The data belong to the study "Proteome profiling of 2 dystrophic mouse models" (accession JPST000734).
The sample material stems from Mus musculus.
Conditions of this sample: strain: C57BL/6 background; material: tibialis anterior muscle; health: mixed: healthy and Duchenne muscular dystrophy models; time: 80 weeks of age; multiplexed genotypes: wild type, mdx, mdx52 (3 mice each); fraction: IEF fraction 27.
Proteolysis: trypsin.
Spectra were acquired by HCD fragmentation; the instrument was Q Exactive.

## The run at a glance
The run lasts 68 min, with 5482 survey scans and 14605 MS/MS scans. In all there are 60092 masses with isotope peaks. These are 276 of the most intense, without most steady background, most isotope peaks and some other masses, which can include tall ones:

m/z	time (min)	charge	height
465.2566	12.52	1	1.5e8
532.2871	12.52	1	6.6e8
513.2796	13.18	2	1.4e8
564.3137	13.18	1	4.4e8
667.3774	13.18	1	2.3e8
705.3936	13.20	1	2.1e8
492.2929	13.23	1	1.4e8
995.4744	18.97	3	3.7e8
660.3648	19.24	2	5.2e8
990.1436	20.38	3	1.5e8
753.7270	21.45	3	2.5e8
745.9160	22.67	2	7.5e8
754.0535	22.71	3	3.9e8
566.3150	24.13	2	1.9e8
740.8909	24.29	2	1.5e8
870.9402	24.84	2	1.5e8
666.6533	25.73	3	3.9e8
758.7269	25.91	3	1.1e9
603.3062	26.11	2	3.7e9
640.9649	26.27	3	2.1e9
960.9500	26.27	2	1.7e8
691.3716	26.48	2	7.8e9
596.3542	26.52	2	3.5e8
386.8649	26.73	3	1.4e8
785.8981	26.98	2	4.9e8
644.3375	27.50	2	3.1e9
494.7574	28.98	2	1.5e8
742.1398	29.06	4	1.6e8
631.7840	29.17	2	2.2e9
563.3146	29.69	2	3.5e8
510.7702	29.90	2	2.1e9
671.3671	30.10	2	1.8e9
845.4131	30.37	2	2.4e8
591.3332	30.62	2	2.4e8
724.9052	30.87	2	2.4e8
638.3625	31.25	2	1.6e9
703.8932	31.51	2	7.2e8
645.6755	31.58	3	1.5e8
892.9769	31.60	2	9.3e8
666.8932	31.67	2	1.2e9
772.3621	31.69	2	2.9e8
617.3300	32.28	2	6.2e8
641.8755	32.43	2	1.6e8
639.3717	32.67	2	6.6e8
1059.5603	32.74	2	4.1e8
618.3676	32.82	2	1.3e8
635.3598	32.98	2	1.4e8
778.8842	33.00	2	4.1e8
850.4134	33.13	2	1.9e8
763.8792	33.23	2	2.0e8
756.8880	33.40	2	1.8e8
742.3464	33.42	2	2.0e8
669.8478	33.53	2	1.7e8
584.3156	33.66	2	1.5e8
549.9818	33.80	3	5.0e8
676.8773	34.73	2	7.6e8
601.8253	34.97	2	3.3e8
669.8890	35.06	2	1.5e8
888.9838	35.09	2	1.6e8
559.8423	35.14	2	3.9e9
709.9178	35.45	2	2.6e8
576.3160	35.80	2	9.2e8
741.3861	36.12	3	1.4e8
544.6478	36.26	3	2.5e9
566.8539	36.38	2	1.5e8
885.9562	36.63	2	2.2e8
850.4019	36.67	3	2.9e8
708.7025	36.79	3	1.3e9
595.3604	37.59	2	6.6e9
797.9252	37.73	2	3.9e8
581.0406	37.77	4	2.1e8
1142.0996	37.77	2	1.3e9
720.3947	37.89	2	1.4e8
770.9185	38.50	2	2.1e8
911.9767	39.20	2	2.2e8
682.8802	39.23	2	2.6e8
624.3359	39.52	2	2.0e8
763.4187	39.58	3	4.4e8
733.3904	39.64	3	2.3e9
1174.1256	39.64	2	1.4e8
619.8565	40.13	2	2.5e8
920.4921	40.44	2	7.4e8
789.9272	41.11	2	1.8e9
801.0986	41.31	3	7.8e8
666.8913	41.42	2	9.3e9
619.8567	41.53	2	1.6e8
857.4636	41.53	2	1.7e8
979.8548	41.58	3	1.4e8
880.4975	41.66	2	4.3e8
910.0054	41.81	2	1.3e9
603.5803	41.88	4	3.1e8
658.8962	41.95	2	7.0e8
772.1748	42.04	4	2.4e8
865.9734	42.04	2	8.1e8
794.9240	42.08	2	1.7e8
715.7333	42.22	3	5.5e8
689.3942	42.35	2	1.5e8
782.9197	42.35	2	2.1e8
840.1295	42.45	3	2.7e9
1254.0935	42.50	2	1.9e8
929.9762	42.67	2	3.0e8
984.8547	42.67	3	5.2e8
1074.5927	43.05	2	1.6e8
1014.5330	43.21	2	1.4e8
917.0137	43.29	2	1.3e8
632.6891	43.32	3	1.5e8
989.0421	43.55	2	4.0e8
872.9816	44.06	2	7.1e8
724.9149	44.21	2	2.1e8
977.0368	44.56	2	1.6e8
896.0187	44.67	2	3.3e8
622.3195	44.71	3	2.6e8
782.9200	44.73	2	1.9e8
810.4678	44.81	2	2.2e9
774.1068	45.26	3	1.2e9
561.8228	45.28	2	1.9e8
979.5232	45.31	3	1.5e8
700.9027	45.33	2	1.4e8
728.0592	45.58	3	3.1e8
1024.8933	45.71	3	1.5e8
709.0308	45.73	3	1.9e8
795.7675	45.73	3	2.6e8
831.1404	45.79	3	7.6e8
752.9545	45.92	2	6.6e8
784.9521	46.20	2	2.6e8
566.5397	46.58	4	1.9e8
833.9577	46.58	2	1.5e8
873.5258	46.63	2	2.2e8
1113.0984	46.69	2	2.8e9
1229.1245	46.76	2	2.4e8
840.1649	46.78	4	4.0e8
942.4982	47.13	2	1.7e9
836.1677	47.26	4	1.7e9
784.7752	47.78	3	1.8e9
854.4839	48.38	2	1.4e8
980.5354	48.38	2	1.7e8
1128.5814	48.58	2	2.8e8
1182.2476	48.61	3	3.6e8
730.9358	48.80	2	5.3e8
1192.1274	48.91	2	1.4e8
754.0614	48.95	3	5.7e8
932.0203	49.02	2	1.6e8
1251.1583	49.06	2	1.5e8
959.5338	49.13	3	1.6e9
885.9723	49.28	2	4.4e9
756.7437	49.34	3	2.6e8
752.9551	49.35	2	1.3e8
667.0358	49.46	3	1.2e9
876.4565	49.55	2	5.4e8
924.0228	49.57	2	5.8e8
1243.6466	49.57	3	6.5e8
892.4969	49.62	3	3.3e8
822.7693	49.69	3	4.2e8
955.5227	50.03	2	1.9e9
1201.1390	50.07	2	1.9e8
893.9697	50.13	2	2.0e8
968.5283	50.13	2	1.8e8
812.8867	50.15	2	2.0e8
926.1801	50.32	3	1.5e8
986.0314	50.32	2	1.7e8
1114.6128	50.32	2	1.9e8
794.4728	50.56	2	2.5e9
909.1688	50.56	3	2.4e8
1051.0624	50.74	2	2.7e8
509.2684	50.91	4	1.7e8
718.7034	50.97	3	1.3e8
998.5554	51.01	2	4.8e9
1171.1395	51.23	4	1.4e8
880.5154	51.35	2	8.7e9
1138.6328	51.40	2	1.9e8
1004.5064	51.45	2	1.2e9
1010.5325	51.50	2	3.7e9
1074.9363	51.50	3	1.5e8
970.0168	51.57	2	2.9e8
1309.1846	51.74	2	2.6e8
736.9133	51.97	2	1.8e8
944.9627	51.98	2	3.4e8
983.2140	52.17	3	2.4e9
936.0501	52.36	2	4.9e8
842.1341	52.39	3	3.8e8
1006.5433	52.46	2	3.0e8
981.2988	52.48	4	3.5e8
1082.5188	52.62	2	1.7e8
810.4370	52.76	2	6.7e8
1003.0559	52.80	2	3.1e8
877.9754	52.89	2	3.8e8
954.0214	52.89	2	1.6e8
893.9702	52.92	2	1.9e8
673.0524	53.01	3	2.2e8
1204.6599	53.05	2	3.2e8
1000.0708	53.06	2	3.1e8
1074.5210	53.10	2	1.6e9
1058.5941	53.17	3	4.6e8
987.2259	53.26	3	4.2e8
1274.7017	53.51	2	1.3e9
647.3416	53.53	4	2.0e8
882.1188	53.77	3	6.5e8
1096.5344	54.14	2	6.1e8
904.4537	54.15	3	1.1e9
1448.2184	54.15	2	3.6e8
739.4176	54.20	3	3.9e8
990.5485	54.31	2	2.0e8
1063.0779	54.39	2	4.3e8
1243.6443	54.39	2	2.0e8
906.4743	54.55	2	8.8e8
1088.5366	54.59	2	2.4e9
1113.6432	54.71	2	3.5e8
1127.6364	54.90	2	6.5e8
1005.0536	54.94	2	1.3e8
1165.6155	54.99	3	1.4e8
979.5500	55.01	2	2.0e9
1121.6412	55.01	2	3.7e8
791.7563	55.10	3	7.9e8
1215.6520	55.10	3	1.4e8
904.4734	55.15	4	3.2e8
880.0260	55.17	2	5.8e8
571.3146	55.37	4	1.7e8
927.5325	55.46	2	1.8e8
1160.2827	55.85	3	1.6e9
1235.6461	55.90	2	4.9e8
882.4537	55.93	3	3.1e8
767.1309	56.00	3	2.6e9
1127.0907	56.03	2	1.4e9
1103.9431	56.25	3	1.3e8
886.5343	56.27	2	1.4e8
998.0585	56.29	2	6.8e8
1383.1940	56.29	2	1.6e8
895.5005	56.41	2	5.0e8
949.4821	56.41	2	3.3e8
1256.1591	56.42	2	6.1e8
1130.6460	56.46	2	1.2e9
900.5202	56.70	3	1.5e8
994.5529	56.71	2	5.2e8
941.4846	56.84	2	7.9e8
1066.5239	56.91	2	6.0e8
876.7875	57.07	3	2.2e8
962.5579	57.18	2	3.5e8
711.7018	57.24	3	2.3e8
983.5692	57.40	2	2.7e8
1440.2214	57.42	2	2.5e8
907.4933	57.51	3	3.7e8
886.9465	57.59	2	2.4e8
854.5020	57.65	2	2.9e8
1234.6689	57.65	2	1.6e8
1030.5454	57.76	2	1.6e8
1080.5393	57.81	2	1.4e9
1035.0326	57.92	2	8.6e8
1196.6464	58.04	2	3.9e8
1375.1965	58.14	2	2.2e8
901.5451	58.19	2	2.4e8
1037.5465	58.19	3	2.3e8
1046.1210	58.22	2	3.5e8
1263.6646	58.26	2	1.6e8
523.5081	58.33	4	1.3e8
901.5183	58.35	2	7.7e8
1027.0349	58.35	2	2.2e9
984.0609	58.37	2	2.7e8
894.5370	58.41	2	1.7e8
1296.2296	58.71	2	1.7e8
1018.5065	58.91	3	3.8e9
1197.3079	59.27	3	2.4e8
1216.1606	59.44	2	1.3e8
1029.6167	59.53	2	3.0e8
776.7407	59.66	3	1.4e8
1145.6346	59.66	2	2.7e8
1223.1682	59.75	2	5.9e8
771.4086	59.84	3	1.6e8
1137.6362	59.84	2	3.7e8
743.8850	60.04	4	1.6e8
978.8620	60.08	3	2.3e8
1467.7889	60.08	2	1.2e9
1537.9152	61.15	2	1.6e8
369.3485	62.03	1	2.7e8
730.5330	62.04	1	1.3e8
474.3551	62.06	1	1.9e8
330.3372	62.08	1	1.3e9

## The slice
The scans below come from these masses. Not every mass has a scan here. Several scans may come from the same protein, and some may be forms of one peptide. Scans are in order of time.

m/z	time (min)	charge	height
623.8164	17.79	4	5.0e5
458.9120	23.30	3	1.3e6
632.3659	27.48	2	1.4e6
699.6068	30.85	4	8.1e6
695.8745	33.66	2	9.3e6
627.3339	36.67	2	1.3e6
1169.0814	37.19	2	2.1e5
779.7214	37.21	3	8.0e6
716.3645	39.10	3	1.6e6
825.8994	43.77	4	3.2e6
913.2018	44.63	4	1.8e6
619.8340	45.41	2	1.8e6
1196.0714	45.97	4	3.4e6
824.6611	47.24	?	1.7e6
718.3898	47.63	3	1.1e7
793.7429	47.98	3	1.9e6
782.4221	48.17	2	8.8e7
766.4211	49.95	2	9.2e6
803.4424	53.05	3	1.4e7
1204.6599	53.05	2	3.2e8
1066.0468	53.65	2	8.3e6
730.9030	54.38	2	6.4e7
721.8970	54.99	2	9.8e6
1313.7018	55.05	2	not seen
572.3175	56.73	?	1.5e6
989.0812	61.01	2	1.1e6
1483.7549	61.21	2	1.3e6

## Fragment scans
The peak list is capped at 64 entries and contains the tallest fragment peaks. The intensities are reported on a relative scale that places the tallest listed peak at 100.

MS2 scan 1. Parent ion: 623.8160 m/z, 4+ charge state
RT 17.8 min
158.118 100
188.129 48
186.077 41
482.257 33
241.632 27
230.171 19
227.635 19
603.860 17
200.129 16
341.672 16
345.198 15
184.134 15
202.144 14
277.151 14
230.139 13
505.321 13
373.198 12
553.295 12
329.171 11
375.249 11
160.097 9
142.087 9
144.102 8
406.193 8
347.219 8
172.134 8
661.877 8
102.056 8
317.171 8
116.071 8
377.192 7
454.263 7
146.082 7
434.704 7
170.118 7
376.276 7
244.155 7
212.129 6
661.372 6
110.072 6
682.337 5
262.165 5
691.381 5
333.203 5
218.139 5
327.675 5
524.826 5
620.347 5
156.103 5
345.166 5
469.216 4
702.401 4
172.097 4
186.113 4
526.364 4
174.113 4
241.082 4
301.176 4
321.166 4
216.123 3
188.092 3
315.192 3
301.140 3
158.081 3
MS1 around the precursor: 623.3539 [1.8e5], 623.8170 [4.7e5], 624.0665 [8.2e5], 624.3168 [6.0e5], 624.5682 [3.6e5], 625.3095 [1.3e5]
Leading candidate: [+229.1629]-DHAEEGSSEDGTK[+229.1629]ADEK[+229.1629] (secure, 99%)
Protein: G patch domain-containing protein 8 (Gpatch8, A2A6A1)
Ion assignments: 102.056 [E immonium], 110.072 [H immonium], 230.171 [whole tag], 241.632 [b2²⁺], 244.155 [y2-H2O²⁺], 277.151 [b3²⁺], 341.672 [b4²⁺], 345.198 [b1], 376.276 [y1], 406.193 [b5²⁺], 434.704 [b6²⁺], 454.263 [a2], 469.216 [b7-H2O²⁺], 482.257 [b2], 505.321 [y2], 524.826 [y5²⁺], 553.295 [b3], 603.860 [y7²⁺], 620.347 [y3], 661.372 [y8²⁺], 661.877 [y8²⁺ isotope], 682.337 [b4], 691.381 [y4]

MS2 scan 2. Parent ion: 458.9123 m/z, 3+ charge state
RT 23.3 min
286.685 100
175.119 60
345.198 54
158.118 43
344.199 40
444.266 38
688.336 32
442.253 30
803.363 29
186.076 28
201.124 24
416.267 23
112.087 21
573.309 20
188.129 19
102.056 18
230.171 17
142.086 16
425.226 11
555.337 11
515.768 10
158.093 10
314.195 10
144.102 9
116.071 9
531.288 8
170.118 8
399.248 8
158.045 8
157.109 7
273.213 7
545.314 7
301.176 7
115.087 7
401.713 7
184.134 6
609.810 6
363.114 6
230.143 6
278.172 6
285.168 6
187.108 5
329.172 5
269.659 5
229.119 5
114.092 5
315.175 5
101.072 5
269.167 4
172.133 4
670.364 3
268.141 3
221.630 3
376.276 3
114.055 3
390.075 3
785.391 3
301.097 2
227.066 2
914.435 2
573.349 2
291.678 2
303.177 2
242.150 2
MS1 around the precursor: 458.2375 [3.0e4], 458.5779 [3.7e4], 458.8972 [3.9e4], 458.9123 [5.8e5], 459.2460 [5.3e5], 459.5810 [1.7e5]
Leading candidate: [+229.1629]-DVEDDLQRR (secure, 99%)
Protein: N-alpha-acetyltransferase 35, NatC auxiliary subunit (Naa35, Q6PHQ8)
Ion assignments: 101.072 [Q immonium], 102.056 [E immonium], 112.087 [R-NH3 immonium], 157.109 [y1-H2O], 158.093 [y1-NH3], 175.119 [y1], 201.124 [int VE-CO], 221.630 [y3-NH3²⁺], 229.119 [int VE], 230.143 [y3²⁺], 230.171 [whole tag], 242.150 [int LQ], 278.172 [y4-NH3²⁺], 285.168 [int QR], 286.685 [y4²⁺], 314.195 [y2-NH3], 344.199 [y5²⁺], 345.198 [b1], 401.713 [y6²⁺], 416.267 [a2], 442.253 [y3-NH3], 444.266 [b2], 515.768 [y8²⁺], 545.314 [a3], 555.337 [y4-NH3], 573.309 [b3], 670.364 [y5-NH3], 688.336 [b4], 785.391 [y6-NH3], 803.363 [b5], 914.435 [y7-NH3]

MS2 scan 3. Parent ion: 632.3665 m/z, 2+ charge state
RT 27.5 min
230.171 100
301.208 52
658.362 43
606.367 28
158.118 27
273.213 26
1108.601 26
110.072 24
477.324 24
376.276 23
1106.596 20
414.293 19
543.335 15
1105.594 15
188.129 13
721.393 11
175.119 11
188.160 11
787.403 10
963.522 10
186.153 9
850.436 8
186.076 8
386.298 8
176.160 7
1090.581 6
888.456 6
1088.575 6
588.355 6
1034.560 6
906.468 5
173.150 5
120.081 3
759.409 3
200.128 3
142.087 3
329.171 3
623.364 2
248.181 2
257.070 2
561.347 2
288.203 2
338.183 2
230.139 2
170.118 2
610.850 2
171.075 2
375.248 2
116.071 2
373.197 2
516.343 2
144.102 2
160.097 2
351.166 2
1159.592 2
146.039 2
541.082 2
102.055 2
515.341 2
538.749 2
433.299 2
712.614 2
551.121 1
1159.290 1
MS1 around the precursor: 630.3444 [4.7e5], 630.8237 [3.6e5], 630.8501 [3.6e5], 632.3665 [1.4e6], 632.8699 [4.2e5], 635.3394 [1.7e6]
Leading candidate: [+229.1629]-ALEDETK[+229.1629] (secure, 99%)
Protein: Myosin-10 (Myh10, Q61879)
Ion assignments: 102.055 [E immonium], 230.171 [whole tag], 273.213 [a1], 301.208 [b1], 376.276 [y1], 386.298 [a2], 414.293 [b2], 477.324 [y2], 515.341 [a3], 543.335 [b3], 588.355 [y3-H2O], 606.367 [y3], 623.364 [prec-H2O²⁺], 658.362 [b4], 721.393 [y4], 759.409 [a5], 787.403 [b5], 850.436 [y5], 888.456 [b6], 963.522 [y6]

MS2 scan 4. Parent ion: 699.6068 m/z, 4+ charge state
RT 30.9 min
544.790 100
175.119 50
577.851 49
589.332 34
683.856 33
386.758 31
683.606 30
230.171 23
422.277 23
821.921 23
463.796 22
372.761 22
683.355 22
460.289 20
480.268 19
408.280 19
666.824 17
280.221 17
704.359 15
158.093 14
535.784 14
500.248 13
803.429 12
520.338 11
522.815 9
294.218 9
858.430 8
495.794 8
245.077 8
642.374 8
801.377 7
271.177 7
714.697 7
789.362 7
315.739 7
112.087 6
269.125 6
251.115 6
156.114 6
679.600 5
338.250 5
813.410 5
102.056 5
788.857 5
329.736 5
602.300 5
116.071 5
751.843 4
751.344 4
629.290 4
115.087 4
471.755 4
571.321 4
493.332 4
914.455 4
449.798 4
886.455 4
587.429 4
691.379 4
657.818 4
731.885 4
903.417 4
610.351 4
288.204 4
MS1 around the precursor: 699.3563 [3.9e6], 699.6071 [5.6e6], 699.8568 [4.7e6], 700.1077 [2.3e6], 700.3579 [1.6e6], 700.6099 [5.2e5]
Leading candidate: [+229.1629]-K[+229.1629]ANAM[+15.9949]LDEDEDERVDETALR selected as M+1 (secure, 99%)
Protein: Ubiquitin-associated domain-containing protein 1 (Ubac1, Q8VDI7)
Ion assignments: 102.056 [E immonium], 112.087 [R-NH3 immonium], 158.093 [y1-NH3], 175.119 [y1], 230.171 [whole tag], 245.077 [int DE], 271.177 [y2-NH3], 288.204 [y2], 294.218 [b1²⁺], 329.736 [b2²⁺], 386.758 [b3²⁺], 422.277 [b4²⁺], 460.289 [y4], 471.755 [y8-NH3²⁺], 480.268 [y8²⁺], 495.794 [b5²⁺], 500.248 [int DERV], 535.784 [y9-H2O²⁺], 544.790 [y9²⁺], 571.321 [y5-H2O], 587.429 [b1], 589.332 [y5], 602.300 [y10²⁺], 657.818 [y11-H2O²⁺], 666.824 [y11²⁺], 683.355 [prec-CH4SO⁴⁺], 683.606 [prec-CH4SO⁴⁺ isotope], 683.856 [prec-CH4SO⁴⁺ 2nd isotope], 704.359 [y6], 731.885 [b9²⁺], 788.857 [y13²⁺], 789.362 [y13²⁺ isotope], 803.429 [y7]

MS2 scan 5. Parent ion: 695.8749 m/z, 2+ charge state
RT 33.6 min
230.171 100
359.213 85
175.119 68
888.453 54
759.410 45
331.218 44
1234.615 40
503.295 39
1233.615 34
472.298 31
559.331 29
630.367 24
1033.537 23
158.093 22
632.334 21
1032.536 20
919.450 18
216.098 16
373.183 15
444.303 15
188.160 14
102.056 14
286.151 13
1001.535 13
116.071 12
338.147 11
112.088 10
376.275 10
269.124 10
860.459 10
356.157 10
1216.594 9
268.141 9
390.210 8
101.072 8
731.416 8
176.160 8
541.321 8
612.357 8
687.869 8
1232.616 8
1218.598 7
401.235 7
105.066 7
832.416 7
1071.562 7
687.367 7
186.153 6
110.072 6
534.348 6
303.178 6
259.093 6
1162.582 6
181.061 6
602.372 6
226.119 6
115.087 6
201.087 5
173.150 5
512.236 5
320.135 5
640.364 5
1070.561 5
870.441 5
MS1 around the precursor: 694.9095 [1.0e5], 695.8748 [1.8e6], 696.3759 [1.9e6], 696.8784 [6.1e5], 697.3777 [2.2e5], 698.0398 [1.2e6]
Leading candidate: [+229.1629]-ELSAEELSQR (secure, 99%)
Protein: Eukaryotic translation initiation factor 4 gamma 3 (Eif4g3, Q80XI3)
Ion assignments: 101.072 [Q immonium], 102.056 [E immonium], 112.088 [R-NH3 immonium], 158.093 [y1-NH3], 175.119 [y1], 201.087 [int AE], 216.098 [int SQ], 230.171 [whole tag], 259.093 [int EE], 286.151 [y2-NH3], 303.178 [y2], 331.218 [a1], 359.213 [b1], 373.183 [y3-NH3], 390.210 [y3], 444.303 [a2], 472.298 [b2], 503.295 [y4], 541.321 [b3-H2O], 559.331 [b3], 602.372 [a4], 612.357 [b4-H2O], 630.367 [b4], 632.334 [y5], 687.367 [prec-NH3²⁺], 687.869 [prec-NH3²⁺ isotope], 731.416 [a5], 759.410 [b5], 832.416 [y7], 860.459 [a6], 870.441 [b6-H2O], 888.453 [b6], 919.450 [y8], 1001.535 [b7], 1032.536 [y9], 1033.537 [y9 isotope], 1070.561 [b8-H2O]

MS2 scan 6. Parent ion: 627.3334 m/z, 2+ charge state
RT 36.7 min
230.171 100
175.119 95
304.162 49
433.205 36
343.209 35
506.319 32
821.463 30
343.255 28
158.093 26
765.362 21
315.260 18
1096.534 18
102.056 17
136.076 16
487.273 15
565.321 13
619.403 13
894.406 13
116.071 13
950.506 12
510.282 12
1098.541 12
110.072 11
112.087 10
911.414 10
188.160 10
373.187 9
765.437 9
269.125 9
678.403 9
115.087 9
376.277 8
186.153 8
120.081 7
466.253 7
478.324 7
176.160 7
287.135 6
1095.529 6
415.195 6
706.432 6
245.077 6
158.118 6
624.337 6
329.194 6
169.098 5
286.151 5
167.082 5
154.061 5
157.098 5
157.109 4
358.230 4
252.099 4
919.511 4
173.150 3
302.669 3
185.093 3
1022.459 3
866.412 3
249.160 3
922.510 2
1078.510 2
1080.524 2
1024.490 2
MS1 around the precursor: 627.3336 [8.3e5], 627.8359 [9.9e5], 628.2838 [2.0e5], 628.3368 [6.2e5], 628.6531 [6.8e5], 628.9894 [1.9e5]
Leading candidate: [+229.1629]-LYLSDEER (secure, 99%)
Protein: Pleckstrin homology domain-containing family M member 1 (Plekhm1, Q7TSI1)
Ion assignments: 102.056 [E immonium], 112.087 [R-NH3 immonium], 136.076 [Y immonium], 157.109 [y1-H2O], 158.093 [y1-NH3], 175.119 [y1], 230.171 [whole tag], 245.077 [int DE], 286.151 [y2-H2O], 287.135 [y2-NH3], 304.162 [y2], 315.260 [a1], 343.255 [b1], 415.195 [y3-H2O], 433.205 [y3], 478.324 [a2], 506.319 [b2], 619.403 [b3], 706.432 [b4], 821.463 [b5], 911.414 [y7], 922.510 [a6], 950.506 [b6]

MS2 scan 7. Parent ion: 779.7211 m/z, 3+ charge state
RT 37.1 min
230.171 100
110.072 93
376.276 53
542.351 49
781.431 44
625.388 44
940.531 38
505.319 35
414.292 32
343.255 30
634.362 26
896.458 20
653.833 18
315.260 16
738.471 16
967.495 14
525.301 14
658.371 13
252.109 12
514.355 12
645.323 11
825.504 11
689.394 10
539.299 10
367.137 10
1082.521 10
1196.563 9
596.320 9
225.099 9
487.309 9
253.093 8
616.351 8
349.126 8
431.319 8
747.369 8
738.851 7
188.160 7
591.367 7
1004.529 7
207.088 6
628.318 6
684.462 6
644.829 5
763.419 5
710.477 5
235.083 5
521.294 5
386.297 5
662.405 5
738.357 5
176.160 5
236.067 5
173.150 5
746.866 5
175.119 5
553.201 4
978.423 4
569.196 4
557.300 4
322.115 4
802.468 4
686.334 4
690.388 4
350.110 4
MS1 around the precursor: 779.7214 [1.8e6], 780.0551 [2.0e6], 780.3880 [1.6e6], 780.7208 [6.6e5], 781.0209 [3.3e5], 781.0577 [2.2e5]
Leading candidate: [+229.1629]-LAQM[+15.9949]ISDHNDADFEEK[+229.1629] (secure, 99%)
Protein: Ubiquitin-associated protein 2-like (Ubap2l, Q80X50)
Ion assignments: 110.072 [H immonium], 225.099 [int DH-CO], 230.171 [whole tag], 252.109 [int HN], 253.093 [int DH], 315.260 [a1], 343.255 [b1], 367.137 [int DHN], 376.276 [y1], 386.297 [a2], 414.292 [b2], 487.309 [y2-H2O], 505.319 [y2], 514.355 [a3], 542.351 [b3], 616.351 [y3-H2O], 625.388 [b4-CH4SO], 628.318 [b9²⁺], 634.362 [y3], 738.471 [b5-CH4SO], 763.419 [y4-H2O], 781.431 [y4], 802.468 [b5], 825.504 [b6-CH4SO], 896.458 [y5], 940.531 [b7-CH4SO], 967.495 [y6], 1004.529 [b7], 1082.521 [y7], 1196.563 [y8]

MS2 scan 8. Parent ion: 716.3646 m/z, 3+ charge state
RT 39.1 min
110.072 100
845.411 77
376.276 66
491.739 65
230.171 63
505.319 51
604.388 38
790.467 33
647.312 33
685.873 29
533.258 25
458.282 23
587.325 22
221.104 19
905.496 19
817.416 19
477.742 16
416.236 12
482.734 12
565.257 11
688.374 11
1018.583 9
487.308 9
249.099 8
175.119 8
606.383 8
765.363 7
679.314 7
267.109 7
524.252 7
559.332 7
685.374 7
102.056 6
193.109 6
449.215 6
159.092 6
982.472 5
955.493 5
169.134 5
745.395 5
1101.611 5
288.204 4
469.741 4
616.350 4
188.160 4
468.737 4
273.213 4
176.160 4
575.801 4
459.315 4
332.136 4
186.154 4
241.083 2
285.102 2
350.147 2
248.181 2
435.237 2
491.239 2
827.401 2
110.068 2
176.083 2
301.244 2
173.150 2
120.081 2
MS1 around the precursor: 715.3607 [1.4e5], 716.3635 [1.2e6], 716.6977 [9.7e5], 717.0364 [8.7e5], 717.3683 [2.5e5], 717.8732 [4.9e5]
Leading candidate: [+229.1629]-K[+100.0160]EEEHM[+15.9949]IDWVEK[+229.1629] (probable, 90%)
Protein: ATP synthase peripheral stalk subunit b, mitochondrial (Atp5pb, Q9CQQ7)
Ion assignments: 102.056 [E immonium], 110.072 [H immonium], 159.092 [W immonium], 230.171 [whole tag], 249.099 [int EH-H2O], 267.109 [int EH], 285.102 [int HM[+15.9949]], 376.276 [y1], 458.282 [b1], 482.734 [b5-H2O²⁺], 487.308 [y2-H2O], 491.739 [b5²⁺], 505.319 [y2], 559.332 [a2], 565.257 [b6²⁺], 587.325 [b2], 604.388 [y3], 679.314 [b8²⁺], 688.374 [a3], 790.467 [y4], 817.416 [a4], 827.401 [b4-H2O], 845.411 [b4], 905.496 [y5], 982.472 [b5], 1018.583 [y6], 1101.611 [y7-CH4SO]

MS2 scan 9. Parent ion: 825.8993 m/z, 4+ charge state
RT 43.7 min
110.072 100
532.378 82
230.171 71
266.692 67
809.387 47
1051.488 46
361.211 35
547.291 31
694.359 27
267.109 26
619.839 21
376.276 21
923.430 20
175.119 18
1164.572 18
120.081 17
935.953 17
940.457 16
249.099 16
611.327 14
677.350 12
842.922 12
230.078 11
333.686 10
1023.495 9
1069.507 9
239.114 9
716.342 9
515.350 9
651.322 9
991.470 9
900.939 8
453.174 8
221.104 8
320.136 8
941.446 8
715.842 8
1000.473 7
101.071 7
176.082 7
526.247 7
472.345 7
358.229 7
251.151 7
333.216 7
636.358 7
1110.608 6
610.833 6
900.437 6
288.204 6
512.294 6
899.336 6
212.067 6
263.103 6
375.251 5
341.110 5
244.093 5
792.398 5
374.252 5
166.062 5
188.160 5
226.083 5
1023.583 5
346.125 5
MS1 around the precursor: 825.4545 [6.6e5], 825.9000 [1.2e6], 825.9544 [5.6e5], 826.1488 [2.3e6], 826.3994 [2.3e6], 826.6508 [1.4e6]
Leading candidate: [+229.1629]-MWFDNQIHEADTTEDQSGATFDK[+229.1629]R (secure, 99%)
Protein: Sodium/potassium-transporting ATPase subunit alpha-2 (Atp1a2, Q6PIE5)
Ion assignments: 101.071 [Q immonium], 110.072 [H immonium], 120.081 [F immonium], 175.119 [y1], 230.078 [int DN], 230.171 [whole tag], 239.114 [int HE-CO], 244.093 [int DQ], 249.099 [int HE-H2O], 251.151 [int IH], 263.103 [int FD], 266.692 [y2²⁺], 267.109 [int HE], 333.216 [a1], 346.125 [int TED], 361.211 [b1], 453.174 [int HEAD], 512.294 [y7²⁺], 515.350 [y2-NH3], 532.378 [y2], 547.291 [b2], 610.833 [y9-H2O²⁺], 611.327 [y9-NH3²⁺], 619.839 [y9²⁺], 651.322 [b8²⁺], 677.350 [y10²⁺], 694.359 [b3], 715.842 [b9²⁺], 716.342 [b9²⁺ isotope], 792.398 [y12²⁺], 809.387 [b4], 842.922 [y13²⁺], 900.437 [y14²⁺], 900.939 [y14²⁺ isotope], 923.430 [b5], 935.953 [y15²⁺], 991.470 [y16-H2O²⁺], 1000.473 [y16²⁺], 1023.495 [a6], 1023.583 [y7], 1051.488 [b6], 1110.608 [y8], 1164.572 [b7]

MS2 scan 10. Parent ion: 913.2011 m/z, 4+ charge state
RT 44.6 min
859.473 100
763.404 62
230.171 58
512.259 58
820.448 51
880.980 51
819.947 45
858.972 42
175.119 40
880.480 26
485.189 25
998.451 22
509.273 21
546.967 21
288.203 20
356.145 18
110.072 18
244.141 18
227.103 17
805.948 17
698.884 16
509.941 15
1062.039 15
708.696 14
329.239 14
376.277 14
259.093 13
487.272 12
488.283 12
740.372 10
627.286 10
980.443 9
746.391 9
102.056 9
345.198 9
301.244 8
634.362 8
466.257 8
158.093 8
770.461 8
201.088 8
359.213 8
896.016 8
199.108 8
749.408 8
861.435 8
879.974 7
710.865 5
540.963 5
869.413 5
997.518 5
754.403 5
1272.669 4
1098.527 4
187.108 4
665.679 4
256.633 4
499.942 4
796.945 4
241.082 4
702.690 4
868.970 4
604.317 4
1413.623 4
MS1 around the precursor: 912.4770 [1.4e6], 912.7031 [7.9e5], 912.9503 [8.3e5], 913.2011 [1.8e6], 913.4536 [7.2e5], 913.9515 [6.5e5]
Leading candidate: [+229.1629]-EAGHGTQK[+229.1629]EEIPEEELAEDVEEIDHAER selected as M+2 (secure, 99%)
Protein: Plasma membrane calcium-transporting ATPase 1 (Atp2b1, G5E829)
Ion assignments: 102.056 [E immonium], 110.072 [H immonium], 158.093 [y1-NH3], 175.119 [y1], 199.108 [int PE-CO], 201.088 [int AE], 227.103 [int PE], 230.171 [whole tag], 241.082 [int EE-H2O], 256.633 [y4²⁺], 259.093 [int EE], 356.145 [int PEE], 359.213 [b1], 466.257 [b9³⁺], 485.189 [int PEEE], 487.272 [b3], 509.273 [b10³⁺], 512.259 [y4], 546.967 [b11³⁺], 627.286 [y5], 634.362 [b8²⁺], 698.884 [b9²⁺], 740.372 [y6], 754.403 [b10-H2O²⁺], 763.404 [b10²⁺], 819.947 [b11²⁺], 820.448 [b11²⁺ isotope], 859.473 [b12-H2O²⁺], 869.413 [y7], 980.443 [y8-H2O], 997.518 [b14²⁺], 998.451 [y8], 1062.039 [b15²⁺]

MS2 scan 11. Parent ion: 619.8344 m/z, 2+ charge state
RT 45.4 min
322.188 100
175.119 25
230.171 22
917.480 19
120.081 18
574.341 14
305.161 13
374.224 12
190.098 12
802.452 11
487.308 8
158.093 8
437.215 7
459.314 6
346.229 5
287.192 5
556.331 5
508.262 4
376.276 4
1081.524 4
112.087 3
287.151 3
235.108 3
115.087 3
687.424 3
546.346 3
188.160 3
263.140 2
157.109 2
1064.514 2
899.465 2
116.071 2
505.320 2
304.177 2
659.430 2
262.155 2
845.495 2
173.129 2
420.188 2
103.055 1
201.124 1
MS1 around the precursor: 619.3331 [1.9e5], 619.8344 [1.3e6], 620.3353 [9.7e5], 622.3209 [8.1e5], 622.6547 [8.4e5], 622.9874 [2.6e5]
Leading candidate: [+229.1629]-GSLSLDDFR (secure, 99%)
Protein: Sorting nexin-14 (Snx14, G3UX33)
Ion assignments: 112.087 [R-NH3 immonium], 120.081 [F immonium], 157.109 [y1-H2O], 158.093 [y1-NH3], 173.129 [int SL-CO], 175.119 [y1], 201.124 [int SL], 230.171 [whole tag], 287.192 [b1], 304.177 [y2-H2O], 305.161 [y2-NH3], 322.188 [y2], 346.229 [a2], 374.224 [b2], 420.188 [y3-NH3], 437.215 [y3], 459.314 [a3], 487.308 [b3], 546.346 [a4], 556.331 [b4-H2O], 574.341 [b4], 659.430 [a5], 687.424 [b5], 802.452 [b6], 899.465 [b7-H2O], 917.480 [b7]

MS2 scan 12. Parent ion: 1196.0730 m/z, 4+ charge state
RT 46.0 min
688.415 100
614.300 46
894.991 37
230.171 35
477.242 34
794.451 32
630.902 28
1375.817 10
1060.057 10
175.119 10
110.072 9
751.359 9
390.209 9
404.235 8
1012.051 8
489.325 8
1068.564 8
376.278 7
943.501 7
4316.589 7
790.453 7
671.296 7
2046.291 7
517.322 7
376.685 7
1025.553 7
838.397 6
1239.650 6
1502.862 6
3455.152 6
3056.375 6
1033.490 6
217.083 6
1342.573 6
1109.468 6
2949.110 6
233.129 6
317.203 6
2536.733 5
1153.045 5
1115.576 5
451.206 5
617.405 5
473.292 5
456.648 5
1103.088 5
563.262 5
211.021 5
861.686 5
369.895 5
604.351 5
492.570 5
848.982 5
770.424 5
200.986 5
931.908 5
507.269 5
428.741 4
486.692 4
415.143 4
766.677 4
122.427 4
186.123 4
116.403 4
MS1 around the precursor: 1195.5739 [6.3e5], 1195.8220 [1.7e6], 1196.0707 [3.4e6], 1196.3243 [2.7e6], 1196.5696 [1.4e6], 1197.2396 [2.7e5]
Leading candidate: [+229.1629]-SSISSVLK[+229.1629]DPDSNPYSLLDNTESDQTADTDASESHHSTNR selected as M+2 (probable, 85%)
Protein: RNA-binding protein FXR1 (Fxr1, Q61584)
Ion assignments: 110.072 [H immonium], 175.119 [y1], 217.083 [int ES], 230.171 [whole tag], 317.203 [b1], 390.209 [y3], 404.235 [b2], 415.143 [int DPDS], 473.292 [int K[+229.1629]D], 477.242 [y4], 489.325 [a3], 517.322 [b3], 563.262 [y10²⁺], 604.351 [b4], 614.300 [y5], 630.902 [b8²⁺], 671.296 [y12²⁺], 688.415 [b9²⁺], 751.359 [y6], 790.453 [b6], 794.451 [b11²⁺], 838.397 [y7], 894.991 [b13²⁺], 1060.057 [b16-NH3²⁺], 1068.564 [b16²⁺], 1375.817 [b9]

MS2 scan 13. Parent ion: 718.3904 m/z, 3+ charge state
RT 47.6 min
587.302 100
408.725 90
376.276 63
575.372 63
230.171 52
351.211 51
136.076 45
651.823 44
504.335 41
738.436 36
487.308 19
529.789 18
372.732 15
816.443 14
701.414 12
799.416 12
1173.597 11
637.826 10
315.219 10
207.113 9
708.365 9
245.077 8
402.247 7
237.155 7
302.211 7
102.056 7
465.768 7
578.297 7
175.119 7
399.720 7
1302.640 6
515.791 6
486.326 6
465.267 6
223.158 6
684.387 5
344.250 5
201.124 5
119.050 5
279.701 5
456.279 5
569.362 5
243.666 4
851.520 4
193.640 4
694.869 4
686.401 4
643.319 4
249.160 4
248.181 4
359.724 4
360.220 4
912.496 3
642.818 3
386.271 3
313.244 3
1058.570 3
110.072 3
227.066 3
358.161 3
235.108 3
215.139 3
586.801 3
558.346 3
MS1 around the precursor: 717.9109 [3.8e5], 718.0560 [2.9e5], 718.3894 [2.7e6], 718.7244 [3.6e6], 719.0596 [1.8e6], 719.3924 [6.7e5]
Leading candidate: unassigned

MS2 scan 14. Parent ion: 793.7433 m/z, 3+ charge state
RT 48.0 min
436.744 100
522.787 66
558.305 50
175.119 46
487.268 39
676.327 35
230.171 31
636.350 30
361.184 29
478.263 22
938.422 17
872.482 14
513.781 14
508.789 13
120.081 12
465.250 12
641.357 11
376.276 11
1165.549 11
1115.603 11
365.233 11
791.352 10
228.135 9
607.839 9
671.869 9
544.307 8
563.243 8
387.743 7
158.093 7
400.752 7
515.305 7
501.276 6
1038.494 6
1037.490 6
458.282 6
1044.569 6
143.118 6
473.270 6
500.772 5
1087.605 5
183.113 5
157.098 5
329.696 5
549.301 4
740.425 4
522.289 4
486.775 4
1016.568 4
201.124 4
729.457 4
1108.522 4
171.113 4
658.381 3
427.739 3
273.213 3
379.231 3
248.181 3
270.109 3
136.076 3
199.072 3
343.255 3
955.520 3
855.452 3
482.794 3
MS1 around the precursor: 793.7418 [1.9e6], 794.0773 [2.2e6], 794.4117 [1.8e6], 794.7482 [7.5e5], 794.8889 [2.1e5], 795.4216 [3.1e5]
Leading candidate: [+229.1629]-RGTGGVDTAAVGAVFDISN[+0.9840]ADR (secure, 98%)
Protein: Creatine kinase M-type (Ckm, P07310)
Ion assignments: 120.081 [F immonium], 143.118 [int AV-CO], 157.098 [int GV], 158.093 [y1-NH3], 171.113 [int AV], 175.119 [y1], 183.113 [int IS-H2O], 201.124 [int IS], 228.135 [int AVG], 230.171 [whole tag], 329.696 [b5²⁺], 361.184 [y3], 379.231 [b6²⁺], 427.739 [b7-H2O²⁺], 436.744 [b7²⁺], 478.263 [b8-H2O²⁺], 487.268 [b8²⁺], 513.781 [b9-H2O²⁺], 522.787 [b9²⁺], 549.301 [b10-H2O²⁺], 558.305 [b10²⁺], 563.243 [y5], 607.839 [b11²⁺], 636.350 [b12²⁺], 641.357 [b5-NH3], 658.381 [b5], 671.869 [b13²⁺], 676.327 [y6], 740.425 [b6-NH3], 791.352 [y7], 855.452 [b7-NH3], 872.482 [b7], 938.422 [y8], 955.520 [b8-H2O], 1016.568 [a9], 1037.490 [y9], 1038.494 [y9 isotope], 1044.569 [b9], 1087.605 [a10], 1108.522 [y10], 1115.603 [b10], 1165.549 [y11]

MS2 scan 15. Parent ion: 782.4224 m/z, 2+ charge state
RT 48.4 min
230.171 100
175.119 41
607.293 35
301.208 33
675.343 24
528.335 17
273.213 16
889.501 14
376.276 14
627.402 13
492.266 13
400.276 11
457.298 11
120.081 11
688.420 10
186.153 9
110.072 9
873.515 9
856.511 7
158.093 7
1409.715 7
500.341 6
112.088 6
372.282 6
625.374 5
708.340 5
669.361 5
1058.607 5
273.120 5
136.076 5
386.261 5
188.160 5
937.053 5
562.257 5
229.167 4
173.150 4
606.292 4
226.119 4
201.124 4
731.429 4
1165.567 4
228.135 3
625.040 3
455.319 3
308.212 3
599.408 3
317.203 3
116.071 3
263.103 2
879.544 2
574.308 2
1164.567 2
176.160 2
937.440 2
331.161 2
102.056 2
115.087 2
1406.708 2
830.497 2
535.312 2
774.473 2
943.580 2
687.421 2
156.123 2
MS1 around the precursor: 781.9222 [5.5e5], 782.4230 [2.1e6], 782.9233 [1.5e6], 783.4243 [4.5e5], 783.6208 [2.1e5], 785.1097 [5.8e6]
Leading candidate: [+229.1629]-AVGAVFDISNADR (secure, 99%)
Protein: Creatine kinase M-type (Ckm, P07310)
Ion assignments: 112.088 [R-NH3 immonium], 120.081 [F immonium], 158.093 [y1-NH3], 175.119 [y1], 228.135 [int VGA], 230.171 [whole tag], 273.120 [y2-NH3], 273.213 [a1], 301.208 [b1], 372.282 [a2], 400.276 [b2], 457.298 [b3], 500.341 [a4], 528.335 [b4], 562.257 [y5], 599.408 [a5], 627.402 [b5], 675.343 [y6], 774.473 [b6], 889.501 [b7], 937.440 [y8], 1164.567 [y11]

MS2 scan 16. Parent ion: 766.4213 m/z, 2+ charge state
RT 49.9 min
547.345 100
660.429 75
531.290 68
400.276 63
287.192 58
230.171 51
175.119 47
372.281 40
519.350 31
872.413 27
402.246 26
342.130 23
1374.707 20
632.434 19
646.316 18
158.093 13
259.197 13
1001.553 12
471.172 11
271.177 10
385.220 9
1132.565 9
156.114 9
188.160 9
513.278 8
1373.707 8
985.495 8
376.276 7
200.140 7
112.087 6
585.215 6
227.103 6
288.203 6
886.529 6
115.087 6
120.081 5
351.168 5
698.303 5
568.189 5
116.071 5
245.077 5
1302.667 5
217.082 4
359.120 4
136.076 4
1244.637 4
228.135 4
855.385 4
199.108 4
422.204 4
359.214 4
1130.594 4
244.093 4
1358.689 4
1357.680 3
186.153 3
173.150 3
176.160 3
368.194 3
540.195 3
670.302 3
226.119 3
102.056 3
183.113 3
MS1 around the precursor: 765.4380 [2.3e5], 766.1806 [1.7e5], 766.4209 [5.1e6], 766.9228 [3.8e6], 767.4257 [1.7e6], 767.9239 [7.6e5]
Leading candidate: [+229.1629]-GLFLPEDENLR (secure, 99%)
Protein: Aspartyl/asparaginyl beta-hydroxylase (Asph, Q8BSY0)
Ion assignments: 102.056 [E immonium], 112.087 [R-NH3 immonium], 120.081 [F immonium], 158.093 [y1-NH3], 175.119 [y1], 199.108 [int PE-CO], 200.140 [int NL-CO], 217.082 [int ED-CO], 227.103 [int PE], 228.135 [int NL], 230.171 [whole tag], 244.093 [int EN], 245.077 [int ED], 259.197 [a1], 271.177 [y2-NH3], 287.192 [b1], 288.203 [y2], 342.130 [int PED], 359.120 [int DEN], 372.281 [a2], 385.220 [y3-NH3], 400.276 [b2], 402.246 [y3], 471.172 [int PEDE], 513.278 [y4-H2O], 519.350 [a3], 531.290 [y4], 547.345 [b3], 585.215 [int PEDEN], 632.434 [a4], 646.316 [y5], 660.429 [b4], 698.303 [int PEDENL], 855.385 [y7-NH3], 872.413 [y7], 886.529 [b6], 985.495 [y8], 1001.553 [b7], 1130.594 [b8], 1132.565 [y9], 1244.637 [b9]

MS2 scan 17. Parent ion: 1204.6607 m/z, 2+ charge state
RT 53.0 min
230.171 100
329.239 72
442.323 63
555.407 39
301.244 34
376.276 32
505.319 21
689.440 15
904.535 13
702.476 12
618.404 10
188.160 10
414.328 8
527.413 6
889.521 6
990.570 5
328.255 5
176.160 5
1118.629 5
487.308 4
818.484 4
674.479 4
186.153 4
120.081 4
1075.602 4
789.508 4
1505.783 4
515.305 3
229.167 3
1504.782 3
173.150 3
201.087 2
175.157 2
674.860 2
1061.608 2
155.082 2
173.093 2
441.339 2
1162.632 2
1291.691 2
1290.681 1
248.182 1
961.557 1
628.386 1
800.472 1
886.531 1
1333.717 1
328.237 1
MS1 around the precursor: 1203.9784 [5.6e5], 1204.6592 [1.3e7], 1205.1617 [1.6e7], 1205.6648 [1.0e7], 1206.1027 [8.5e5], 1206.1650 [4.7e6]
Leading candidate: [+229.1629]-VLLFSDGNSQGATAEAIEK[+229.1629] (secure, 99%)
Protein: Collagen alpha-1(VI) chain (Col6a1, Q04857)
Ion assignments: 120.081 [F immonium], 155.082 [int AT-H2O], 173.093 [int AT], 201.087 [int AE], 230.171 [whole tag], 301.244 [a1], 329.239 [b1], 376.276 [y1], 414.328 [a2], 442.323 [b2], 487.308 [y2-H2O], 505.319 [y2], 527.413 [a3], 555.407 [b3], 618.404 [y3], 674.479 [a4], 689.440 [y4], 702.476 [b4], 789.508 [b5], 800.472 [y5-H2O], 818.484 [y5], 886.531 [b6-H2O], 889.521 [y6], 904.535 [b6], 961.557 [b7], 990.570 [y7], 1061.608 [y8], 1075.602 [b8], 1118.629 [y9], 1162.632 [b9], 1290.681 [b10], 1291.691 [b10 isotope], 1333.717 [y11], 1504.782 [y13], 1505.783 [y13 isotope]

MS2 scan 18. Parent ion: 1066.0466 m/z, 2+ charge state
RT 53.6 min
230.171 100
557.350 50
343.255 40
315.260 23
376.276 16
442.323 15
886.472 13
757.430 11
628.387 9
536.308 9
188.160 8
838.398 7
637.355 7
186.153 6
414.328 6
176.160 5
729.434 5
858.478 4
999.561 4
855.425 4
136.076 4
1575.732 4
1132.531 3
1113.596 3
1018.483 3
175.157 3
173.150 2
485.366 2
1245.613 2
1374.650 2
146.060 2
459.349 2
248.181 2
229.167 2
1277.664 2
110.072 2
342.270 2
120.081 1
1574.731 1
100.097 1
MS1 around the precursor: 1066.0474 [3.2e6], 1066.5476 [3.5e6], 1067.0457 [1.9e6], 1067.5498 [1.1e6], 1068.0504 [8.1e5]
Leading candidate: [+229.1629]-LVDAEELNYW[+31.9898]TC[+57.0215]K[+229.1629] (probable, 90%)
Protein: Long-chain-fatty-acid--CoA ligase 6 (Acsl6, Q91WC3)
Ion assignments: 136.076 [Y immonium], 230.171 [whole tag], 315.260 [a1], 343.255 [b1], 376.276 [y1], 414.328 [a2], 442.323 [b2], 536.308 [y2], 557.350 [b3], 628.387 [b4], 637.355 [y3], 729.434 [a5], 757.430 [b5], 838.398 [y4-NH3], 855.425 [y4], 858.478 [a6], 886.472 [b6], 999.561 [b7], 1018.483 [y5], 1113.596 [b8], 1132.531 [y6], 1245.613 [y7], 1374.650 [y8], 1574.731 [y10]

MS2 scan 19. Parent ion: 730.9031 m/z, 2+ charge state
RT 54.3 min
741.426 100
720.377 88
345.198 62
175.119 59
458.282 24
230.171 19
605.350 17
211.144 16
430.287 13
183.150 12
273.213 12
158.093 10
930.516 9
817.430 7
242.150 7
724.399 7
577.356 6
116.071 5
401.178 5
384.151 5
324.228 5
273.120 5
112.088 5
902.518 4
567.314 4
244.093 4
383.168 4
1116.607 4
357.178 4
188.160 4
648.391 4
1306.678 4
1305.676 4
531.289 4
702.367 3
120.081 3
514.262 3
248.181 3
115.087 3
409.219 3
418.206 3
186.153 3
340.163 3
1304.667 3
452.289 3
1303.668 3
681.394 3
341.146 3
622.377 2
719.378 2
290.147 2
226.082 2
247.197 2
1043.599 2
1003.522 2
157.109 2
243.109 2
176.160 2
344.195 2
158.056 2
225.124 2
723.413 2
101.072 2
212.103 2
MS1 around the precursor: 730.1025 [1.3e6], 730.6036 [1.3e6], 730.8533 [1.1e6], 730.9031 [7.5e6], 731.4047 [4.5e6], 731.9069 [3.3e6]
Leading candidate: [+229.1629]-DLFDPIIQDR (secure, 99%)
Protein: Creatine kinase M-type (Ckm, P07310)
Ion assignments: 101.072 [Q immonium], 112.088 [R-NH3 immonium], 120.081 [F immonium], 157.109 [y1-H2O], 158.093 [y1-NH3], 175.119 [y1], 183.150 [int PI-CO], 211.144 [int PI], 230.171 [whole tag], 242.150 [int IQ], 244.093 [int QD], 273.120 [y2-NH3], 290.147 [y2], 324.228 [int PII], 345.198 [b1], 357.178 [int IQD], 401.178 [y3-NH3], 418.206 [y3], 430.287 [a2], 452.289 [int PIIQ], 458.282 [b2], 514.262 [y4-NH3], 531.289 [y4], 567.314 [int PIIQD], 577.356 [a3], 605.350 [b3], 702.367 [b4-H2O], 720.377 [b4], 723.413 [y6-H2O], 724.399 [y6-NH3], 741.426 [y6], 817.430 [b5], 902.518 [a6], 930.516 [b6], 1003.522 [y8], 1043.599 [b7], 1116.607 [y9]

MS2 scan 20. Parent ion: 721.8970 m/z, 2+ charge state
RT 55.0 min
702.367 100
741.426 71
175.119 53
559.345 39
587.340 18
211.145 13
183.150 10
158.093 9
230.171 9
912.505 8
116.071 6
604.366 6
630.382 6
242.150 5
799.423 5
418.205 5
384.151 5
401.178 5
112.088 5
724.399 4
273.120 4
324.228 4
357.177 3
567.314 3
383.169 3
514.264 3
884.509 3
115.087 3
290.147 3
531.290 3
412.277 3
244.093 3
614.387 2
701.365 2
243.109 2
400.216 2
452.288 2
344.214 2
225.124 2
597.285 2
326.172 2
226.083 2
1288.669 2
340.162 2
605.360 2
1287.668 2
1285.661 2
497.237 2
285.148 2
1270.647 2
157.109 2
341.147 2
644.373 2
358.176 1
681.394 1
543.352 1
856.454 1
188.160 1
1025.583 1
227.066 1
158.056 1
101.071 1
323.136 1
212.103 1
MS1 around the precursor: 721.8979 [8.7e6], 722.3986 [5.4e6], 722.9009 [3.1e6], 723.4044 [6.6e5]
Relative to scan 19, this peptide measures about 18.01 Da lighter. The peaks in common include that scan's y1, y2, y3, y4 and y6. Moved by the same mass: that scan's b3 to 587.340, b4 to 702.367, b5 to 799.423, b6 to 912.505, b7 to 1025.583.
Leading candidate: [+229.1629]-D[-18.0106]LFDPIIQDR (probable, 85%)
Protein: Creatine kinase M-type (Ckm, P07310)
Ion assignments: 101.071 [Q immonium], 112.088 [R-NH3 immonium], 157.109 [y1-H2O], 158.093 [y1-NH3], 175.119 [y1], 183.150 [int PI-CO], 211.145 [int PI], 230.171 [whole tag], 242.150 [int IQ], 244.093 [int QD], 273.120 [y2-NH3], 290.147 [y2], 324.228 [int PII], 326.172 [int DPI], 357.177 [int IQD], 401.178 [y3-NH3], 412.277 [a2], 418.205 [y3], 452.288 [int PIIQ], 514.264 [y4-NH3], 531.290 [y4], 559.345 [a3], 567.314 [int PIIQD], 587.340 [b3], 644.373 [y5], 702.367 [b4], 724.399 [y6-NH3], 741.426 [y6], 799.423 [b5], 856.454 [y7], 884.509 [a6], 912.505 [b6], 1025.583 [b7]

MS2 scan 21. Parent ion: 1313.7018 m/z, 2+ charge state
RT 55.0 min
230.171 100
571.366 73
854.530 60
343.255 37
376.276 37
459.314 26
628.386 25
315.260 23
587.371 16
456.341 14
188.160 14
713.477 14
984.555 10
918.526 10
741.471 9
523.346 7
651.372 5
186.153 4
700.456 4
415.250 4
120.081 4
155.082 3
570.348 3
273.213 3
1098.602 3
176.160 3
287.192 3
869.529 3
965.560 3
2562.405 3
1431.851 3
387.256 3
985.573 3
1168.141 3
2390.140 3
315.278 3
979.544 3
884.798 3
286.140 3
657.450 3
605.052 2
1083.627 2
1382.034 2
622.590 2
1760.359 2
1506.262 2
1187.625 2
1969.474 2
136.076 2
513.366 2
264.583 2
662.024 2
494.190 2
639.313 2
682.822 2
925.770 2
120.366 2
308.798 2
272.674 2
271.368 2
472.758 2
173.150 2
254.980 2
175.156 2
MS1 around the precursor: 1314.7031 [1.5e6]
Leading candidate: [+229.1629]-LLDGIQDNYTFAQPGIQM[+15.9949]K[+229.1629] (secure, 99%)
Protein: TBC1 domain family member 22A (Tbc1d22a, Q8R5A6)
Ion assignments: 120.081 [F immonium], 136.076 [Y immonium], 155.082 [int PG], 230.171 [whole tag], 286.140 [int LDG], 315.260 [a1], 343.255 [b1], 376.276 [y1], 456.341 [b2], 459.314 [y2-CH4SO], 494.190 [int DNYT], 571.366 [b3], 587.371 [y3-CH4SO], 628.386 [b4], 651.372 [y3], 700.456 [y4-CH4SO], 713.477 [a5], 741.471 [b5], 854.530 [y6-CH4SO], 869.529 [b6], 918.526 [y6], 984.555 [b7], 1098.602 [b8]

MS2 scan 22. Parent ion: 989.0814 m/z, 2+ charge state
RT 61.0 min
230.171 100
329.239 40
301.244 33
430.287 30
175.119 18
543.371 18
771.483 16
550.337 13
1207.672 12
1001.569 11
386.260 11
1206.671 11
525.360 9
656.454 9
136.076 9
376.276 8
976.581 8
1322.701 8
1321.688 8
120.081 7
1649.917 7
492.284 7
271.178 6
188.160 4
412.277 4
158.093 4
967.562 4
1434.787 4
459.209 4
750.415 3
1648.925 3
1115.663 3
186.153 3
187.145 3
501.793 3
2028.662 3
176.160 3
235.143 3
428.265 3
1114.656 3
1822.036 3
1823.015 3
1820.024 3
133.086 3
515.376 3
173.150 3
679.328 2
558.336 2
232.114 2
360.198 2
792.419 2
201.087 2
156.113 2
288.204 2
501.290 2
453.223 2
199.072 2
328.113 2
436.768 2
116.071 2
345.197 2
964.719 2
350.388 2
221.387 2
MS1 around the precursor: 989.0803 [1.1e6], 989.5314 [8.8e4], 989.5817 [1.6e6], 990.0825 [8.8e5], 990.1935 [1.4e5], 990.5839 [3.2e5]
Leading candidate: [+229.1629]-VTLIDTELLAEYVIR (secure, 99%)
Protein: Receptor-type tyrosine-protein phosphatase mu (Ptprm, P28828)
Ion assignments: 136.076 [Y immonium], 158.093 [y1-NH3], 175.119 [y1], 201.087 [int AE], 230.171 [whole tag], 271.178 [y2-NH3], 288.204 [y2], 301.244 [a1], 329.239 [b1], 412.277 [b2-H2O], 430.287 [b2], 459.209 [int IDTE], 515.376 [a3], 525.360 [b3-H2O], 543.371 [b3], 550.337 [y4], 656.454 [b4], 750.415 [y6], 771.483 [b5], 976.581 [y8], 1001.569 [b7], 1114.656 [b8], 1115.663 [b8 isotope], 1206.671 [y10], 1207.672 [y10 isotope], 1321.688 [y11], 1322.701 [y11 isotope], 1434.787 [y12], 1648.925 [y14]

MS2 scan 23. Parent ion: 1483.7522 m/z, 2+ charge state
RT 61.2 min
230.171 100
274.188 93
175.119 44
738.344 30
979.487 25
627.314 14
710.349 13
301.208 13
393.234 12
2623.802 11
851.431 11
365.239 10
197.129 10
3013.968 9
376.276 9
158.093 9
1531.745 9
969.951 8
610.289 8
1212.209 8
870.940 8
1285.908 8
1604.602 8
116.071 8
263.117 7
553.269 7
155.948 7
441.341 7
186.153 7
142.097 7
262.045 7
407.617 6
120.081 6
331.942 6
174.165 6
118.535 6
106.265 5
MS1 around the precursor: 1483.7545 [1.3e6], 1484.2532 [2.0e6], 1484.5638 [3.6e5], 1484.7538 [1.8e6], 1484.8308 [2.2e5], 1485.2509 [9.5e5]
Leading candidate: [+229.1629]-YC[+57.0215]GQLQMIQEQISNLEAQITDVR (probable, 90%)
Protein: Keratin, type I cytoskeletal 9 (KRT9, P35527, Homo sapiens) (or a close relative), a common contaminant
Ion assignments: 158.093 [y1-NH3], 175.119 [y1], 230.171 [whole tag], 274.188 [y2], 365.239 [a1], 393.234 [b1], 553.269 [b2], 610.289 [b3], 710.349 [a4], 738.344 [b4], 851.431 [b5], 979.487 [b6]

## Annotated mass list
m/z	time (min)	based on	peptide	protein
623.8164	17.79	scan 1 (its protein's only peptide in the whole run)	[+229.1629]-DHAEEGSSEDGTK[+229.1629]ADEK[+229.1629]	Gpatch8 (rests on one peptide)
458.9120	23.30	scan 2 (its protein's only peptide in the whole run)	[+229.1629]-DVEDDLQRR	Naa35 (rests on one peptide)
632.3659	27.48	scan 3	[+229.1629]-ALEDETK[+229.1629]	Myh10
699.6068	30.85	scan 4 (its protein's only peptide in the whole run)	[+229.1629]-K[+229.1629]ANAM[+15.9949]LDEDEDERVDETALR selected as M+1	Ubac1 (rests on one peptide)
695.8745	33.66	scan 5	[+229.1629]-ELSAEELSQR	Eif4g3
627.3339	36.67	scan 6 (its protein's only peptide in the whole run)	[+229.1629]-LYLSDEER	Plekhm1 (rests on one peptide)
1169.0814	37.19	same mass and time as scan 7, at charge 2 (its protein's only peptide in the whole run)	[+229.1629]-LAQM[+15.9949]ISDHNDADFEEK[+229.1629]	Ubap2l (rests on one peptide)
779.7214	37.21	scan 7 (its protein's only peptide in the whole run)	[+229.1629]-LAQM[+15.9949]ISDHNDADFEEK[+229.1629]	Ubap2l (rests on one peptide)
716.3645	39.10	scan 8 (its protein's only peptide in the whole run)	[+229.1629]-K[+100.0160]EEEHM[+15.9949]IDWVEK[+229.1629]	Atp5pb (rests on one peptide)
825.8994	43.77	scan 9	[+229.1629]-MWFDNQIHEADTTEDQSGATFDK[+229.1629]R	Atp1a2
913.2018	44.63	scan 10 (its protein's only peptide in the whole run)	[+229.1629]-EAGHGTQK[+229.1629]EEIPEEELAEDVEEIDHAER selected as M+2	Atp2b1 (rests on one peptide)
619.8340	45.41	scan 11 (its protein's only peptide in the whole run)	[+229.1629]-GSLSLDDFR	Snx14 (rests on one peptide)
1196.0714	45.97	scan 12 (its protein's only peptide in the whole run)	[+229.1629]-SSISSVLK[+229.1629]DPDSNPYSLLDNTESDQTADTDASESHHSTNR selected as M+2	Fxr1 (rests on one peptide)
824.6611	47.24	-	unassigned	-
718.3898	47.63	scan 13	unassigned	-
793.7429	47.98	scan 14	[+229.1629]-RGTGGVDTAAVGAVFDISN[+0.9840]ADR	Ckm
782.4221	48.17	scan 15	[+229.1629]-AVGAVFDISNADR	Ckm
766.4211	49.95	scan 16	[+229.1629]-GLFLPEDENLR	Asph
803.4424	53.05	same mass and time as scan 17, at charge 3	[+229.1629]-VLLFSDGNSQGATAEAIEK[+229.1629]	Col6a1
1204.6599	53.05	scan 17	[+229.1629]-VLLFSDGNSQGATAEAIEK[+229.1629]	Col6a1
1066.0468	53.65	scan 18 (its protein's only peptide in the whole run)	[+229.1629]-LVDAEELNYW[+31.9898]TC[+57.0215]K[+229.1629]	Acsl6 (rests on one peptide)
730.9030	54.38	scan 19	[+229.1629]-DLFDPIIQDR	Ckm
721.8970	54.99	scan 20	[+229.1629]-D[-18.0106]LFDPIIQDR	Ckm
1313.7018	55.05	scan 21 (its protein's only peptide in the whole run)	[+229.1629]-LLDGIQDNYTFAQPGIQM[+15.9949]K[+229.1629]	Tbc1d22a (rests on one peptide)
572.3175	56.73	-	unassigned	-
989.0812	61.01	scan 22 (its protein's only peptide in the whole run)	[+229.1629]-VTLIDTELLAEYVIR	Ptprm (rests on one peptide)
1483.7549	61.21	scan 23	[+229.1629]-YC[+57.0215]GQLQMIQEQISNLEAQITDVR	KRT9 of Homo sapiens (or a close relative), a contaminant

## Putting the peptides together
- Scans 14, 15, 19 and 20: 3 peptides of Creatine kinase M-type (Ckm, P07310). These scans cover residues 87-96 and 320-341 of its 381 residues.